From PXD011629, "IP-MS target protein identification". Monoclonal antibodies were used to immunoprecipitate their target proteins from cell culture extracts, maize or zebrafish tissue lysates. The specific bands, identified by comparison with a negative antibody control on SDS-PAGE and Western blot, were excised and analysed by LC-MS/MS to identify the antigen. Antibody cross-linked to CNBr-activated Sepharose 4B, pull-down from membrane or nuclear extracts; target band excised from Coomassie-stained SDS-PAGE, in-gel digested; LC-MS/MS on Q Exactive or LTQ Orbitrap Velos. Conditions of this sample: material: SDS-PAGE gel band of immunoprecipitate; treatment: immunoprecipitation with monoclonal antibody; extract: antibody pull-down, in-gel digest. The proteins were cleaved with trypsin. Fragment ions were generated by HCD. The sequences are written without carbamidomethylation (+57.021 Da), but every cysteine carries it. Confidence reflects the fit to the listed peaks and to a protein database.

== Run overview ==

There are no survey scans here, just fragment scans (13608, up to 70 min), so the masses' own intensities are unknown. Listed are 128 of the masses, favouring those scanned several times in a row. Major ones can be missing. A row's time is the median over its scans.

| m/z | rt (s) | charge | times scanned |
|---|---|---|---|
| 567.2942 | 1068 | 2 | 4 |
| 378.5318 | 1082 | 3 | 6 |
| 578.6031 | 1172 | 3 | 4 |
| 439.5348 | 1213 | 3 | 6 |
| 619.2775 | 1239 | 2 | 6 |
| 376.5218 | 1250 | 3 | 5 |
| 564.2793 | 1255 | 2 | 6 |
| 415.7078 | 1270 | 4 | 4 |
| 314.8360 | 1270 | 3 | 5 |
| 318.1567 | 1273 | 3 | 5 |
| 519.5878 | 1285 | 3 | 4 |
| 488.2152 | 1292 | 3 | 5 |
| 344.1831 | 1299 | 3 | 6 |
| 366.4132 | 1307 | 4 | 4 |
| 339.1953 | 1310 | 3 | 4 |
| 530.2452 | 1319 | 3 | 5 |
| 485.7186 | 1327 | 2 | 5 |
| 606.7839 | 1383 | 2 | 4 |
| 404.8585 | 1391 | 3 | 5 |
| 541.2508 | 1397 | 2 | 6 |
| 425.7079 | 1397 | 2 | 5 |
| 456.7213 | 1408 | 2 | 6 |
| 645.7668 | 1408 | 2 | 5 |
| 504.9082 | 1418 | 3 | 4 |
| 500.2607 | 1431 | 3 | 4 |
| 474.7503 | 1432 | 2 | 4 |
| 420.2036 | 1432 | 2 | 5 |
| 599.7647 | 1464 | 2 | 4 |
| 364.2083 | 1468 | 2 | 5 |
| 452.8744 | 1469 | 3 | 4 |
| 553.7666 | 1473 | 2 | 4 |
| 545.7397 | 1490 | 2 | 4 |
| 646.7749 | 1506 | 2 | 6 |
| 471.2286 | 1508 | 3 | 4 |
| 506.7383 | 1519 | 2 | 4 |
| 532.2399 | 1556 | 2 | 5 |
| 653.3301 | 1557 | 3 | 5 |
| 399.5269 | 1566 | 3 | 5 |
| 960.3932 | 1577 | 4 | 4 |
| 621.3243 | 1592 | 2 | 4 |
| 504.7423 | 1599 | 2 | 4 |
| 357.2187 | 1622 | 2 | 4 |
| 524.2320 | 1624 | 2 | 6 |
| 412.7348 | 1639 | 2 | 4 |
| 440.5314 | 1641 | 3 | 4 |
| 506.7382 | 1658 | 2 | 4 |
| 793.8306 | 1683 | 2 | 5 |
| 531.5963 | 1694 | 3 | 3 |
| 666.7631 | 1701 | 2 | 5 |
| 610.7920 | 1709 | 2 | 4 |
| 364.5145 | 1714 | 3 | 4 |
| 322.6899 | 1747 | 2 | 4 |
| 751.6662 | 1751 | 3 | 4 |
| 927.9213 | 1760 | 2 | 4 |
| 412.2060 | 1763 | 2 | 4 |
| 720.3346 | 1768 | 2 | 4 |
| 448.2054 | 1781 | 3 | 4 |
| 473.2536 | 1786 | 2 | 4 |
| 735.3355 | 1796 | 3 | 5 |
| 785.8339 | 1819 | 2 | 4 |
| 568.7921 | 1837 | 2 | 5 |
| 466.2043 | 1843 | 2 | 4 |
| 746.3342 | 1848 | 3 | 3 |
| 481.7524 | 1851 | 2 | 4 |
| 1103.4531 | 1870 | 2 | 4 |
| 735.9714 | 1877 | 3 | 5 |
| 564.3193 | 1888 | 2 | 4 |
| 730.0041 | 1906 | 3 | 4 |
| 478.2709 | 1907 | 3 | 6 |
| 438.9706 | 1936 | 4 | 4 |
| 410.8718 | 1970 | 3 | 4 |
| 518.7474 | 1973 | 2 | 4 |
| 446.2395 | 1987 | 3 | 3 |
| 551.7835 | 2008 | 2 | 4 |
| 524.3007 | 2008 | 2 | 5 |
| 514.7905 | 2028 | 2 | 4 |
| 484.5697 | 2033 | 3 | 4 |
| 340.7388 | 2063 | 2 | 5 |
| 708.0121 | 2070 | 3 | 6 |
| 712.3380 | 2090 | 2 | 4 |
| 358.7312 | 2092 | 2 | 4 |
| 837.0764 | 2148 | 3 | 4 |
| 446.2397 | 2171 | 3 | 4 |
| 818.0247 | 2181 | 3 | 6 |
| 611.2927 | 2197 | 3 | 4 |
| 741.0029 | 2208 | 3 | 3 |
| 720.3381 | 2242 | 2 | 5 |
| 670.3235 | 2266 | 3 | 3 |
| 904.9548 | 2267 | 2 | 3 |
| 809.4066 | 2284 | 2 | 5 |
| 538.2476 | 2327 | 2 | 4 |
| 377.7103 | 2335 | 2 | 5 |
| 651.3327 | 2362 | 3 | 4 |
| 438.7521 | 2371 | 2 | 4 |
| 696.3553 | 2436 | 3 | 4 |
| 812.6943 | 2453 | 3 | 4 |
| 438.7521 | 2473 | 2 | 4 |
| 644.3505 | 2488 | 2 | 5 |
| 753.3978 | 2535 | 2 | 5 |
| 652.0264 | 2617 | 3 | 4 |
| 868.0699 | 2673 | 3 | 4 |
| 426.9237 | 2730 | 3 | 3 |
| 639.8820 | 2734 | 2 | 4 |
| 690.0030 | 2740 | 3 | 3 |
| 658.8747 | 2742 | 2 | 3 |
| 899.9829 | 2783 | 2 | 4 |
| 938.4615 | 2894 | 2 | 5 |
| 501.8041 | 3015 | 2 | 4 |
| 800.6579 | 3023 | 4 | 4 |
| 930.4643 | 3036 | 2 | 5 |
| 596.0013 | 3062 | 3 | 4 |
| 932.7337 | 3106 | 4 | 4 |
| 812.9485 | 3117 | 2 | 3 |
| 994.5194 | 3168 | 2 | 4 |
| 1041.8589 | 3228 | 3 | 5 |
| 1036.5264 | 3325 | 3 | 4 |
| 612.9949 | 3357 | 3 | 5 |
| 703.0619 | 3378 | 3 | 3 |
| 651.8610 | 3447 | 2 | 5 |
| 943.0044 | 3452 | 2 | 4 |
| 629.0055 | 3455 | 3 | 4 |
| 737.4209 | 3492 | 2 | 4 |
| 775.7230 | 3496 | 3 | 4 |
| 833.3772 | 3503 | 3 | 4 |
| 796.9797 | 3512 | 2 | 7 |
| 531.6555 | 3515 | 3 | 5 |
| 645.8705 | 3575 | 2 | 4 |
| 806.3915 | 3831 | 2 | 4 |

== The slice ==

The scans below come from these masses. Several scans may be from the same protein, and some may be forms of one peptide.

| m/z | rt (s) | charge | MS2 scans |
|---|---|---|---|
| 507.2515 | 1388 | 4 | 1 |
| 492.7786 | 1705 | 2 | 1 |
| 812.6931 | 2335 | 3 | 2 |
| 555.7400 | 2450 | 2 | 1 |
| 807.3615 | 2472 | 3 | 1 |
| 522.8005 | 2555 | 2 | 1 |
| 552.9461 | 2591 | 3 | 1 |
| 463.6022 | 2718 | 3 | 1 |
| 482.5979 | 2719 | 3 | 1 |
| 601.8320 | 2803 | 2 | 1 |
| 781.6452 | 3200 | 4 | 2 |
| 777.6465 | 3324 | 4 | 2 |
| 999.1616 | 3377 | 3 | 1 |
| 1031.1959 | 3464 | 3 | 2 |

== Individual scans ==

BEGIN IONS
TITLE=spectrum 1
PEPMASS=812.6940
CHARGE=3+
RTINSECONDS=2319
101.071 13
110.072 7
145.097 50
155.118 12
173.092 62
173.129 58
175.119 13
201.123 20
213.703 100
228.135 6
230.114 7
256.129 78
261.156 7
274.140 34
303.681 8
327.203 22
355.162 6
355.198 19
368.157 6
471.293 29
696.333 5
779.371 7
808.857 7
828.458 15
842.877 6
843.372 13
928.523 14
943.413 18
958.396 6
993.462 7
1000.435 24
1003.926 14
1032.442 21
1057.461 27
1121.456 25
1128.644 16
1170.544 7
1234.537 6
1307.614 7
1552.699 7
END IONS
Fragment assignments: 175.119 is y1 +R, 696.333 is y6, 843.372 is y7 +M[Oxidation], 958.396 is y8 +D, 1121.456 is y9 +Y, 1234.537 is y10 +I, 808.857 is y14^2+, 1003.926 is y18^2+, 1032.442 is y19^2+ +G, 173.092 is b2 +TA, 274.140 is b3 +T, 779.371 is y7-CH4SO, 1057.461 is y9-CH4SO, 1170.544 is y10-CH4SO, 1307.614 is y11-CH4SO, 1552.699 is y14-CH4SO, 1000.435 is y19-CH4SO^2+, 256.129 is b3-H2O, 355.198 is b4-H2O, 145.097 is a2, 173.129 is internal-TV-CO, 201.123 is internal-TV, 110.072 is imm(H)
Candidates, best first:
1. TATVGGAMMGSTHIYDM[Oxidation]STVM[Oxidation]SR	very strong
From: Splicing factor 3B subunit 2 (SF3B2, Q13435, Homo sapiens)

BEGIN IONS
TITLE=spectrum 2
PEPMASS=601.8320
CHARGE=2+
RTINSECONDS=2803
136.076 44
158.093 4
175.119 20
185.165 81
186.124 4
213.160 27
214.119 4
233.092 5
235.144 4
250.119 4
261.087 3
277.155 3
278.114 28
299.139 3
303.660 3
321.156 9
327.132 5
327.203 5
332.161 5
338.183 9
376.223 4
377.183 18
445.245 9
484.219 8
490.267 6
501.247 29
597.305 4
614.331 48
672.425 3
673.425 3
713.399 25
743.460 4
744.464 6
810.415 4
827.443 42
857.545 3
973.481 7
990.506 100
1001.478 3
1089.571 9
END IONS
Fragment assignments: 175.119 is y1 +R, 338.183 is y2 +Y, 501.247 is y3 +Y, 614.331 is y4 +L, 713.399 is y5 +V, 827.443 is y6 +N, 990.506 is y7 +Y, 1089.571 is y8 +V, 213.160 is b2 +LV, 376.223 is b3 +Y, 490.267 is b4 +N, 158.093 is y1-NH3, 321.156 is y2-NH3, 484.219 is y3-NH3, 597.305 is y4-NH3, 810.415 is y6-NH3, 973.481 is y7-NH3, 185.165 is a2, 186.124 is internal-NV-CO, 214.119 is internal-NV, 250.119 is internal-YN-CO, 277.155 is internal-LY, 278.114 is internal-YN, 299.139 is internal-YY-CO, 327.132 is internal-YY, 327.203 is internal-NVL, 377.183 is internal-VYN, 136.076 is imm(Y)
Candidates, best first:
1. LVYNVLYYR	very strong
From: High affinity immunoglobulin gamma Fc receptor I (FCGR1A, P12314, Homo sapiens) (or a close relative)

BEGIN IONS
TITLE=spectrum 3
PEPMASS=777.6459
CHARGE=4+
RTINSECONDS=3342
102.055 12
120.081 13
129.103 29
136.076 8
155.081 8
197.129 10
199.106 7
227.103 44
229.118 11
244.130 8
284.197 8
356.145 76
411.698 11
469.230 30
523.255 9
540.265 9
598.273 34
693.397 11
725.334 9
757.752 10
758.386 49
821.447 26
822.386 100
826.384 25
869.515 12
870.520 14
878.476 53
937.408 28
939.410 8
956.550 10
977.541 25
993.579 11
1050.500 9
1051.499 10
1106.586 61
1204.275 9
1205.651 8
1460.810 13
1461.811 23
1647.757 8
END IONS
Fragment assignments: 523.255 is y4, 725.334 is y6 +MA, 822.386 is y7 +P, 411.698 is y7^2+, 937.408 is y8 +D, 1050.500 is y9 +L, 1647.757 is y14, 693.397 is b7, 821.447 is b8 +Q, 878.476 is b9 +G, 977.541 is b10 +V, 1106.586 is b11 +E, 1205.651 is b12 +V, 1460.810 is b15 +ALA, 129.103 is y1-H2O, 758.386 is y7-CH4SO, 155.081 is internal-GP, 199.106 is internal-PE-CO, 227.103 is internal-PE, 229.118 is internal-VE, 284.197 is internal-VAL, 356.145 is internal-PEE, 469.230 is internal-PEEL, 598.273 is internal-PEELE, 102.055 is imm(E), 1051.499 is y9 13C
Candidates, best first:
1. KGPAPELQGVEVALAPEELELDPMAM[Oxidation]TQK	strong
From: Splicing factor 3B subunit 2 (SF3B2, Q13435, Homo sapiens)

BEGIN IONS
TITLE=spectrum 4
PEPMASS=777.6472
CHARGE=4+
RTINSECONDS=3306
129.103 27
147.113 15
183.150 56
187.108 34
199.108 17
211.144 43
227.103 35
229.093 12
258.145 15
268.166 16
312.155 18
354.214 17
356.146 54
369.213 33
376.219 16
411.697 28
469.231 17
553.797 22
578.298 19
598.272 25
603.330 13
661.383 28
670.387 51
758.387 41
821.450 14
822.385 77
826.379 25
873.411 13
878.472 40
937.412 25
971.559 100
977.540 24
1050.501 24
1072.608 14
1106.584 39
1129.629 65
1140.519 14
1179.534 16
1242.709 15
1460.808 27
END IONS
The same precursor as scan 3. A modification may sit on another residue here, which would move the fragments between the two sites. Shared peaks include that scan's b9, b10, b11, b15, y7, y7^2+, y8 and y9.
Fragment assignments: 147.113 is y1 +K, 376.219 is y3 +TQ, 578.298 is y5 +AM, 822.385 is y7 +PM[Oxidation], 411.697 is y7^2+, 937.412 is y8 +D, 1050.501 is y9 +L, 1179.534 is y10 +E, 354.214 is b4, 821.450 is b8, 878.472 is b9 +G, 977.540 is b10 +V, 1106.584 is b11 +E, 553.797 is b11^2+, 603.330 is b12^2+ +V, 1460.808 is b15 +ALA, 129.103 is y1-H2O, 258.145 is y2-NH3, 758.387 is y7-CH4SO, 873.411 is y8-CH4SO, 356.146 is internal-PEE, 469.231 is internal-PEEL, 598.272 is internal-PEELE
Candidates, best first:
1. KGPAPELQGVEVALAPEELELDPM[Oxidation]AMTQK	strong
2. KGPAPELQGVEVALAPEELELDPMAM[Oxidation]TQK	very weak
Localization is not certain.
From: Splicing factor 3B subunit 2 (SF3B2, Q13435, Homo sapiens)

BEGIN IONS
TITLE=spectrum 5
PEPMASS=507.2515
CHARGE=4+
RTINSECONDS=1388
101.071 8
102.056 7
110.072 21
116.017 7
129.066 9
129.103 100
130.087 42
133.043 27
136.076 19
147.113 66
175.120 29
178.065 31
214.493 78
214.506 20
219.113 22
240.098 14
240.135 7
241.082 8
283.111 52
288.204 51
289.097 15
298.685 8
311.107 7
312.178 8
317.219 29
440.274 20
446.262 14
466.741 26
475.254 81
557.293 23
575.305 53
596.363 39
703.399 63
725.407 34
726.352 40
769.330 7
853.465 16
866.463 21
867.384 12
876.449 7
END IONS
Fragment assignments: 147.113 is y1 +K, 440.274 is y3 +HR, 596.363 is y5 +GV, 298.685 is y5^2+, 725.407 is y6 +E, 853.465 is y7 +Q, 289.097 is b2 +CQ, 129.103 is y1-H2O, 130.087 is y1-NH3, 133.043 is a1, 101.071 is imm(Q), 102.056 is imm(E), 110.072 is imm(H)
Candidates, best first:
1. CQEQKEEQLQEGVHRK	strong
From: High affinity immunoglobulin gamma Fc receptor I (FCGR1A, P12314, Homo sapiens) (or a close relative)
Further peaks fit a co-eluting peptide: M[Oxidation]YKEEGLK (2+), giving 311.107 is b2, 317.219 is y3, 446.262 is y4, 575.305 is y5, 703.399 is y6, 866.463 is y7

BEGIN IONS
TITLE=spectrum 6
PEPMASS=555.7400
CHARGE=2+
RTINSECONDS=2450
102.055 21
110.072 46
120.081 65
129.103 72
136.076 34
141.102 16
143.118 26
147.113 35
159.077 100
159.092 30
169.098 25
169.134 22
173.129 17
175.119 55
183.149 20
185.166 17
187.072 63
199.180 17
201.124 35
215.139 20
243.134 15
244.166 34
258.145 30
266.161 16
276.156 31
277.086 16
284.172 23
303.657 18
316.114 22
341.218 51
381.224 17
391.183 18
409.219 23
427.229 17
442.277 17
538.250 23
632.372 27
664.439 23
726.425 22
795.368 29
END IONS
Fragment assignments: 147.113 is y1 +K, 276.156 is y2 +E, 258.145 is b2 +KE, 129.103 is y1-H2O, 102.055 is imm(E)
Candidates, best first:
1. KENSDM[Oxidation]NEK	weak
From: Cerebellin 17 precursor (cbln17, A0A8M1P3F3, Danio rerio), if the peptide is right

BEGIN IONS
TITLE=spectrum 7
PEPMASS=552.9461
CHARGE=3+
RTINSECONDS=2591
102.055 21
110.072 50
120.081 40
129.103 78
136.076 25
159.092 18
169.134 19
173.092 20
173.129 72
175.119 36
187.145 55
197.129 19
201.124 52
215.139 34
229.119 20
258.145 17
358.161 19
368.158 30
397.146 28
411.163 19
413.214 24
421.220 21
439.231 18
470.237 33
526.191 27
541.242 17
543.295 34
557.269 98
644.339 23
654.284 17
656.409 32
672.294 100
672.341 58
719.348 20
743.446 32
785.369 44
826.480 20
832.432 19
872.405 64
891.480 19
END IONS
Fragment assignments: 413.214 is y3 +HEK, 470.237 is y4 +G, 557.269 is y5 +S, 672.294 is y6 +D, 785.369 is y7 +L, 872.405 is y8 +S, 543.295 is b4, 672.341 is b5 +E, 129.103 is y1-H2O, 258.145 is y2-H2O, 654.284 is y6-H2O, 644.339 is a5, 173.129 is internal-IS-CO, 201.124 is internal-IS, 229.119 is internal-DL, 358.161 is internal-DLE, 397.146 is internal-DSGH, 411.163 is internal-SGHE, 102.055 is imm(E), 110.072 is imm(H), 159.092 is imm(W)
Candidates, best first:
1. KWDLEISLDSGHEK	very strong
From: High affinity immunoglobulin gamma Fc receptor I (FCGR1A, P12314, Homo sapiens)

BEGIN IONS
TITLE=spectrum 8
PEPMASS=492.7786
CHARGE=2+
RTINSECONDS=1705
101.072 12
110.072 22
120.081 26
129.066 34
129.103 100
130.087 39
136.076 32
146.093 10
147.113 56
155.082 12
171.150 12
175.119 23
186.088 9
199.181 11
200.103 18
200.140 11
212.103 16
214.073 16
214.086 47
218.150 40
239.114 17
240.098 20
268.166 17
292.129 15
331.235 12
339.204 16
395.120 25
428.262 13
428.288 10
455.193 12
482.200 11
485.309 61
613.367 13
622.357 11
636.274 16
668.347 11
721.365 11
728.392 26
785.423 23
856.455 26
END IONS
Fragment assignments: 147.113 is y1 +K, 218.150 is y2 +A, 331.235 is y3 +L, 622.357 is y5 +YQ, 785.423 is y6 +Y, 856.455 is y7 +A, 200.140 is b2 +KA, 129.103 is y1-H2O, 130.087 is y1-NH3, 455.193 is internal-YYQ, 101.072 is imm(Q), 136.076 is imm(Y)
Candidates, best first:
1. KAYYQLAK	very strong
From: DnaJ homolog subfamily A member 3, mitochondrial (DNAJA3, Q96EY1, Homo sapiens)

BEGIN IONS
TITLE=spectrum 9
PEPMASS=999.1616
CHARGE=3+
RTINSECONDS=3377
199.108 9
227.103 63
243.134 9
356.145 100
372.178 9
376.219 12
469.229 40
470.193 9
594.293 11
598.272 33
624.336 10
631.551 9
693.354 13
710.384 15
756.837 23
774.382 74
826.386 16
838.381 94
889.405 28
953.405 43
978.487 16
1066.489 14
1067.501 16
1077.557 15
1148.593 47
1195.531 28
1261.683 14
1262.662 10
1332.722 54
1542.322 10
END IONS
Fragment assignments: 376.219 is y3 +TQK, 594.293 is y5 +AM[Oxidation], 838.381 is y7 +PM[Oxidation], 953.405 is y8 +D, 1066.489 is y9 +L, 1195.531 is y10 +E, 598.272 is y10^2+, 693.354 is b7, 978.487 is b10 +GVE, 1077.557 is b11 +V, 1148.593 is b12 +A, 1261.683 is b13 +L, 1332.722 is b14 +A, 774.382 is y7-CH4SO, 889.405 is y8-CH4SO, 199.108 is internal-PE-CO, 227.103 is internal-PE, 243.134 is internal-EL, 356.145 is internal-PEE, 372.178 is internal-EEL, 469.229 is internal-PEEL, 624.336 is internal-PELQGV, 1067.501 is y9 13C
Candidates, best first:
1. GPAPELQGVEVALAPEELELDPM[Oxidation]AM[Oxidation]TQK	strong
From: Splicing factor 3B subunit 2 (SF3B2, Q13435, Homo sapiens)

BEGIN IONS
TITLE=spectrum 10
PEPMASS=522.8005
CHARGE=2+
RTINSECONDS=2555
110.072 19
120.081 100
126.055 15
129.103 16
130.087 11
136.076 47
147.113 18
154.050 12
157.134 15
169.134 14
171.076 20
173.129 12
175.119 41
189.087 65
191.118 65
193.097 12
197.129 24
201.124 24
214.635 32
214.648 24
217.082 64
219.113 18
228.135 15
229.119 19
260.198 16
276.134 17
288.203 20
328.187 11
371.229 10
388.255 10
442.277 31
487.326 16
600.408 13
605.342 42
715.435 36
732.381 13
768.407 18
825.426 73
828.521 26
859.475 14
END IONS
Fragment assignments: 147.113 is y1 +K, 260.198 is y2 +I, 388.255 is y3 +Q, 487.326 is y4 +V, 600.408 is y5 +L, 715.435 is y6 +D, 828.521 is y7 +I, 217.082 is b2 +SE, 129.103 is y1-H2O, 130.087 is y1-NH3, 371.229 is y3-NH3, 189.087 is a2, 328.187 is internal-DLV
Candidates, best first:
1. SEIDLVQIK	very strong
From: Annexin A7 (ANXA7, P20073, Homo sapiens)
Further peaks fit a co-eluting peptide: AFGYYGPLR (2+), giving 175.119 is y1, 219.113 is b2, 276.134 is b3, 288.203 is y2, 442.277 is y4, 605.342 is y5, 768.407 is y6, 825.426 is y7

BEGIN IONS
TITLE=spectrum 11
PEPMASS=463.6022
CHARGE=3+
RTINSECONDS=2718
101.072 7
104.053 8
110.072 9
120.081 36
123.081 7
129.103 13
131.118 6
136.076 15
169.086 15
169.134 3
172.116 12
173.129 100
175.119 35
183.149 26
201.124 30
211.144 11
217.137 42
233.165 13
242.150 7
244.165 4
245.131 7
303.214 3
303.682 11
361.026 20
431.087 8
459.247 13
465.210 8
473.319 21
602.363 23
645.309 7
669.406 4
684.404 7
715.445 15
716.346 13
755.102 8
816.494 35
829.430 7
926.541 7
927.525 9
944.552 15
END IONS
Fragment assignments: 175.119 is y1 +R, 303.214 is y2 +K, 473.319 is y4 +AV, 602.363 is y5 +E, 715.445 is y6 +L, 816.494 is y7 +T, 944.552 is y8 +Q, 201.124 is b2 +SL, 926.541 is y8-H2O, 927.525 is y8-NH3, 173.129 is a2, 217.137 is internal-LM-CO, 242.150 is internal-IQ, 245.131 is internal-LM, 101.072 is imm(Q), 104.053 is imm(M)
Candidates, best first:
1. SLMIQTLEAVKR	very strong
From: Small ribosomal subunit protein uS7m (MRPS7, Q9Y2R9, Homo sapiens)

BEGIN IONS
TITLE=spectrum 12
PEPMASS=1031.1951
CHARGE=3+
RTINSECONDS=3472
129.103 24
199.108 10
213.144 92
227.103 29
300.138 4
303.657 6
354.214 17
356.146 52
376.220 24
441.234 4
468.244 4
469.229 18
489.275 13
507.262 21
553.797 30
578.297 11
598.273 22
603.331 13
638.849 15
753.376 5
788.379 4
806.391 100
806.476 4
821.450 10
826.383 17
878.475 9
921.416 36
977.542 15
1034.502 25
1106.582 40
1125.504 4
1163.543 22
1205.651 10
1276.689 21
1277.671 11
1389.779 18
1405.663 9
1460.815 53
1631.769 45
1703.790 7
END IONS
Relative to scan 3, the neutral mass is about 15.99 Da lighter. Recurring here: that scan's b8, b9, b10, b11, b12 and b15. Moved by the same mass: scan 3's y4 to 507.262, y7 to 806.391, y8 to 921.416, y9 to 1034.502, y14 to 1631.769.
Fragment assignments: 376.220 is y3 +TQK, 507.262 is y4 +M, 578.297 is y5 +A, 806.391 is y7 +PM, 921.416 is y8 +D, 1034.502 is y9 +L, 1163.543 is y10 +E, 1405.663 is y12 +EL, 1631.769 is y14 +PE, 354.214 is b4, 821.450 is b8, 878.475 is b9 +G, 977.542 is b10 +V, 489.275 is b10^2+, 1106.582 is b11 +E, 553.797 is b11^2+, 1205.651 is b12 +V, 603.331 is b12^2+, 1276.689 is b13 +A, 638.849 is b13^2+, 1389.779 is b14 +L, 1460.815 is b15 +A, 129.103 is y1-H2O, 788.379 is y7-H2O, 199.108 is internal-PE-CO, 227.103 is internal-PE, 300.138 is internal-PMA, 356.146 is internal-PEE, 468.244 is internal-PELQ, 469.229 is internal-PEEL, 598.273 is internal-PEELE
Candidates, best first:
1. KGPAPELQGVEVALAPEELELDPMAMTQK	very strong
From: Splicing factor 3B subunit 2 (SF3B2, Q13435, Homo sapiens)

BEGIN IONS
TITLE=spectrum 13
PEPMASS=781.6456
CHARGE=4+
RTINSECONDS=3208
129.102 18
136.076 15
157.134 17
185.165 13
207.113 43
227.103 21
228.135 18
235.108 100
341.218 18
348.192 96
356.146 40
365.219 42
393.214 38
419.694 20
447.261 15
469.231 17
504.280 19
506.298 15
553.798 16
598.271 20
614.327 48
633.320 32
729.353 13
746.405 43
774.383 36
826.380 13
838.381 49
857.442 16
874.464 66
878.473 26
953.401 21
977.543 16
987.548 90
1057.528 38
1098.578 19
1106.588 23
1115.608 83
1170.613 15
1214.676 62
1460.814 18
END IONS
Relative to scan 4, this peptide measures about 15.99 Da heavier. Shared peaks include scan 4's b9, b10, b11, b11^2+ and b15. Shifted by that mass, divided by the ion's charge: that scan's y7 to 838.381, y7^2+ to 419.694, y8 to 953.401.
Fragment assignments: 838.381 is y7, 419.694 is y7^2+, 953.401 is y8 +D, 598.271 is y10^2+ +EL, 878.473 is b9, 977.543 is b10 +V, 1106.588 is b11 +E, 553.798 is b11^2+, 1460.814 is b15, 129.102 is y1-H2O, 774.383 is y7-CH4SO
Candidates, best first:
1. KGPAPELQGVEVALAPEELELDPM[Oxidation]AM[Oxidation]TQK	strong
From: Splicing factor 3B subunit 2 (SF3B2, Q13435, Homo sapiens)
Further peaks fit a co-eluting peptide: AYIVQLQIEDLTR (2+), giving 235.108 is b2, 348.192 is b3, 447.261 is b4, 504.280 is y4, 633.320 is y5, 746.405 is y6, 874.464 is y7, 987.548 is y8, 1115.608 is y9, 1214.676 is y10

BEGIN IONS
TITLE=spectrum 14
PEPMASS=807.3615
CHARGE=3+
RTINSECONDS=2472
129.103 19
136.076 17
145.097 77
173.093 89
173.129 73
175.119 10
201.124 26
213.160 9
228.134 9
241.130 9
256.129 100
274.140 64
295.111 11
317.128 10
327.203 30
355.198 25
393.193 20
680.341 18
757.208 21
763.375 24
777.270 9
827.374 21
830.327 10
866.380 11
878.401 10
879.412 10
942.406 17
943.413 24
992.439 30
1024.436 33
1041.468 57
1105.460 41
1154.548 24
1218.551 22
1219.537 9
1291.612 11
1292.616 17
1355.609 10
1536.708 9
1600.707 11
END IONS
Against scan 1, this peptide measures about 16.00 Da lighter. The peaks in common include that scan's b2, b3 and y1. Moved by the same mass: scan 1's y6 to 680.341, y7 to 827.374, y8 to 942.406, y9 to 1105.460, y10 to 1218.551.
Fragment assignments: 175.119 is y1 +R, 393.193 is y3 +MS, 680.341 is y6 +STV, 827.374 is y7 +M[Oxidation], 942.406 is y8 +D, 1105.460 is y9 +Y, 1218.551 is y10 +I, 1355.609 is y11 +H, 1600.707 is y14 +GST, 866.380 is y15^2+ +M, 1024.436 is y19^2+, 173.093 is b2 +TA, 274.140 is b3 +T, 763.375 is y7-CH4SO, 878.401 is y8-CH4SO, 1041.468 is y9-CH4SO, 1154.548 is y10-CH4SO, 1291.612 is y11-CH4SO, 1536.708 is y14-CH4SO, 992.439 is y19-CH4SO^2+, 256.129 is b3-H2O, 355.198 is b4-H2O, 145.097 is a2, 173.129 is internal-TV-CO, 201.124 is internal-TV, 317.128 is internal-GGAM, 136.076 is imm(Y), 879.412 is y8-CH4SO 13C, 1292.616 is y11-CH4SO 13C
Candidates, best first:
1. TATVGGAMMGSTHIYDM[Oxidation]STVMSR	very strong
From: Splicing factor 3B subunit 2 (SF3B2, Q13435, Homo sapiens)

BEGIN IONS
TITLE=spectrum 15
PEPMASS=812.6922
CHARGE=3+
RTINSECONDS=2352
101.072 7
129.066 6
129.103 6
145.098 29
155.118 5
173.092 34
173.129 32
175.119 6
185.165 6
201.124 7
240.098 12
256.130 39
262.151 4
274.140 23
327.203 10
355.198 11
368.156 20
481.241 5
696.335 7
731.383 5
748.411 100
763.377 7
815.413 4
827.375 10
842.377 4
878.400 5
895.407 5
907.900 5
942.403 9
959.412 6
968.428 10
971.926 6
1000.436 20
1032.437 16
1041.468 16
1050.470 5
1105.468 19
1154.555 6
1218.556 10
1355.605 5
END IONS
Fragment assignments: 175.119 is y1 +R, 262.151 is y2 +S, 696.335 is y6, 827.375 is y7 +M, 942.403 is y8 +D, 1105.468 is y9 +Y, 1218.556 is y10 +I, 1355.605 is y11 +H, 1032.437 is y19^2+, 173.092 is b2 +TA, 274.140 is b3 +T, 763.377 is y7-CH4SO, 878.400 is y8-CH4SO, 1041.468 is y9-CH4SO, 1154.555 is y10-CH4SO, 1000.436 is y19-CH4SO^2+, 256.130 is b3-H2O, 355.198 is b4-H2O, 145.098 is a2, 101.072 is internal-GA-CO, 129.066 is internal-GA, 173.129 is internal-TV-CO, 201.124 is internal-TV
Candidates, best first:
1. TATVGGAM[Oxidation]MGSTHIYDMSTVM[Oxidation]SR	weak
2. TATVGGAMM[Oxidation]GSTHIYDMSTVM[Oxidation]SR	weak
Localization is not certain.
From: Splicing factor 3B subunit 2 (SF3B2, Q13435, Homo sapiens)

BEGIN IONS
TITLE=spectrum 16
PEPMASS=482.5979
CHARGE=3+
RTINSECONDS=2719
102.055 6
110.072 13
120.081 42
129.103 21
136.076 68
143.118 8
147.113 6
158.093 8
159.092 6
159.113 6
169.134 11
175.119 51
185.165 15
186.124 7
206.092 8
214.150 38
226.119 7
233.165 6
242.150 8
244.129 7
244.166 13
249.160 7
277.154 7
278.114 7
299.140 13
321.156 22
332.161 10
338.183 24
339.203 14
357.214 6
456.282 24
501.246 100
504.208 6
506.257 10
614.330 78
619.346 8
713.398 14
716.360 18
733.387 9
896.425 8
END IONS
Against scan 2, this peptide measures about 243.12 Da heavier. Recurring here: scan 2's y1, y2, y3, y4 and y5. Moved by the same mass: scan 2's b2 to 456.282 (b4 here), b3 to 619.346 (b5 here), b4 to 733.387 (b6 here).
Fragment assignments: 175.119 is y1 +R, 338.183 is y2 +Y, 501.246 is y3 +Y, 614.330 is y4 +L, 713.398 is y5 +V, 244.129 is b2 +DK, 357.214 is b3 +L, 456.282 is b4 +V, 619.346 is b5 +Y, 733.387 is b6 +N, 158.093 is y1-NH3, 321.156 is y2-NH3, 226.119 is b2-H2O, 339.203 is b3-H2O, 716.360 is b6-NH3, 249.160 is internal-LY-CO, 277.154 is internal-LY, 278.114 is internal-YN, 136.076 is imm(Y)
Candidates, best first:
1. DKLVYNVLYYR	very strong
From: High affinity immunoglobulin gamma Fc receptor I (FCGR1A, P12314, Homo sapiens) (or a close relative)

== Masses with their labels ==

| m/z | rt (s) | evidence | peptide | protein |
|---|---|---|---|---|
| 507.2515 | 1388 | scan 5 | CQEQKEEQLQEGVHRK | FCGR1A (or a close relative) |
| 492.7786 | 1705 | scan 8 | KAYYQLAK | DNAJA3 |
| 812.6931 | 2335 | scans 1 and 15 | TATVGGAMMGSTHIYDM[Oxidation]STVM[Oxidation]SR | SF3B2 |
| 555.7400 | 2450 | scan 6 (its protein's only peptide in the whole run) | KENSDM[Oxidation]NEK (uncertain) | cbln17, if the peptide is right (rests on one peptide) |
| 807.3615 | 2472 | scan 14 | TATVGGAMMGSTHIYDM[Oxidation]STVMSR | SF3B2 |
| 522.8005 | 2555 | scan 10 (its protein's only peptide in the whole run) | SEIDLVQIK | ANXA7 (rests on one peptide) |
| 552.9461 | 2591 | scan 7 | KWDLEISLDSGHEK | FCGR1A |
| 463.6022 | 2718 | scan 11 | SLMIQTLEAVKR | MRPS7 |
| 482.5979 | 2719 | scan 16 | DKLVYNVLYYR | FCGR1A (or a close relative) |
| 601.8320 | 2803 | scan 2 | LVYNVLYYR | FCGR1A (or a close relative) |
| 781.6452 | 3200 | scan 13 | KGPAPELQGVEVALAPEELELDPM[Oxidation]AM[Oxidation]TQK | SF3B2 |
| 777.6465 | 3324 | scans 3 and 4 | KGPAPELQGVEVALAPEELELDPM[Oxidation]AMTQK (site uncertain) | SF3B2 |
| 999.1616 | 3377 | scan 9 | GPAPELQGVEVALAPEELELDPM[Oxidation]AM[Oxidation]TQK | SF3B2 |
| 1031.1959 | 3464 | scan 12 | KGPAPELQGVEVALAPEELELDPMAMTQK | SF3B2 |

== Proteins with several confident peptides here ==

- Scans 1, 3, 4, 9, 12, 13, 14 and 15: 3 peptides of Splicing factor 3B subunit 2 (SF3B2, Q13435, Homo sapiens). These scans cover residues 792-843 of its 895 residues.
- Scans 2, 5, 7 and 16: 4 peptides of High affinity immunoglobulin gamma Fc receptor I (FCGR1A, P12314, Homo sapiens). These scans cover residues 129-139, 322-335 and 353-368 of its 374 residues. 3 of the peptides could also come from a close relative.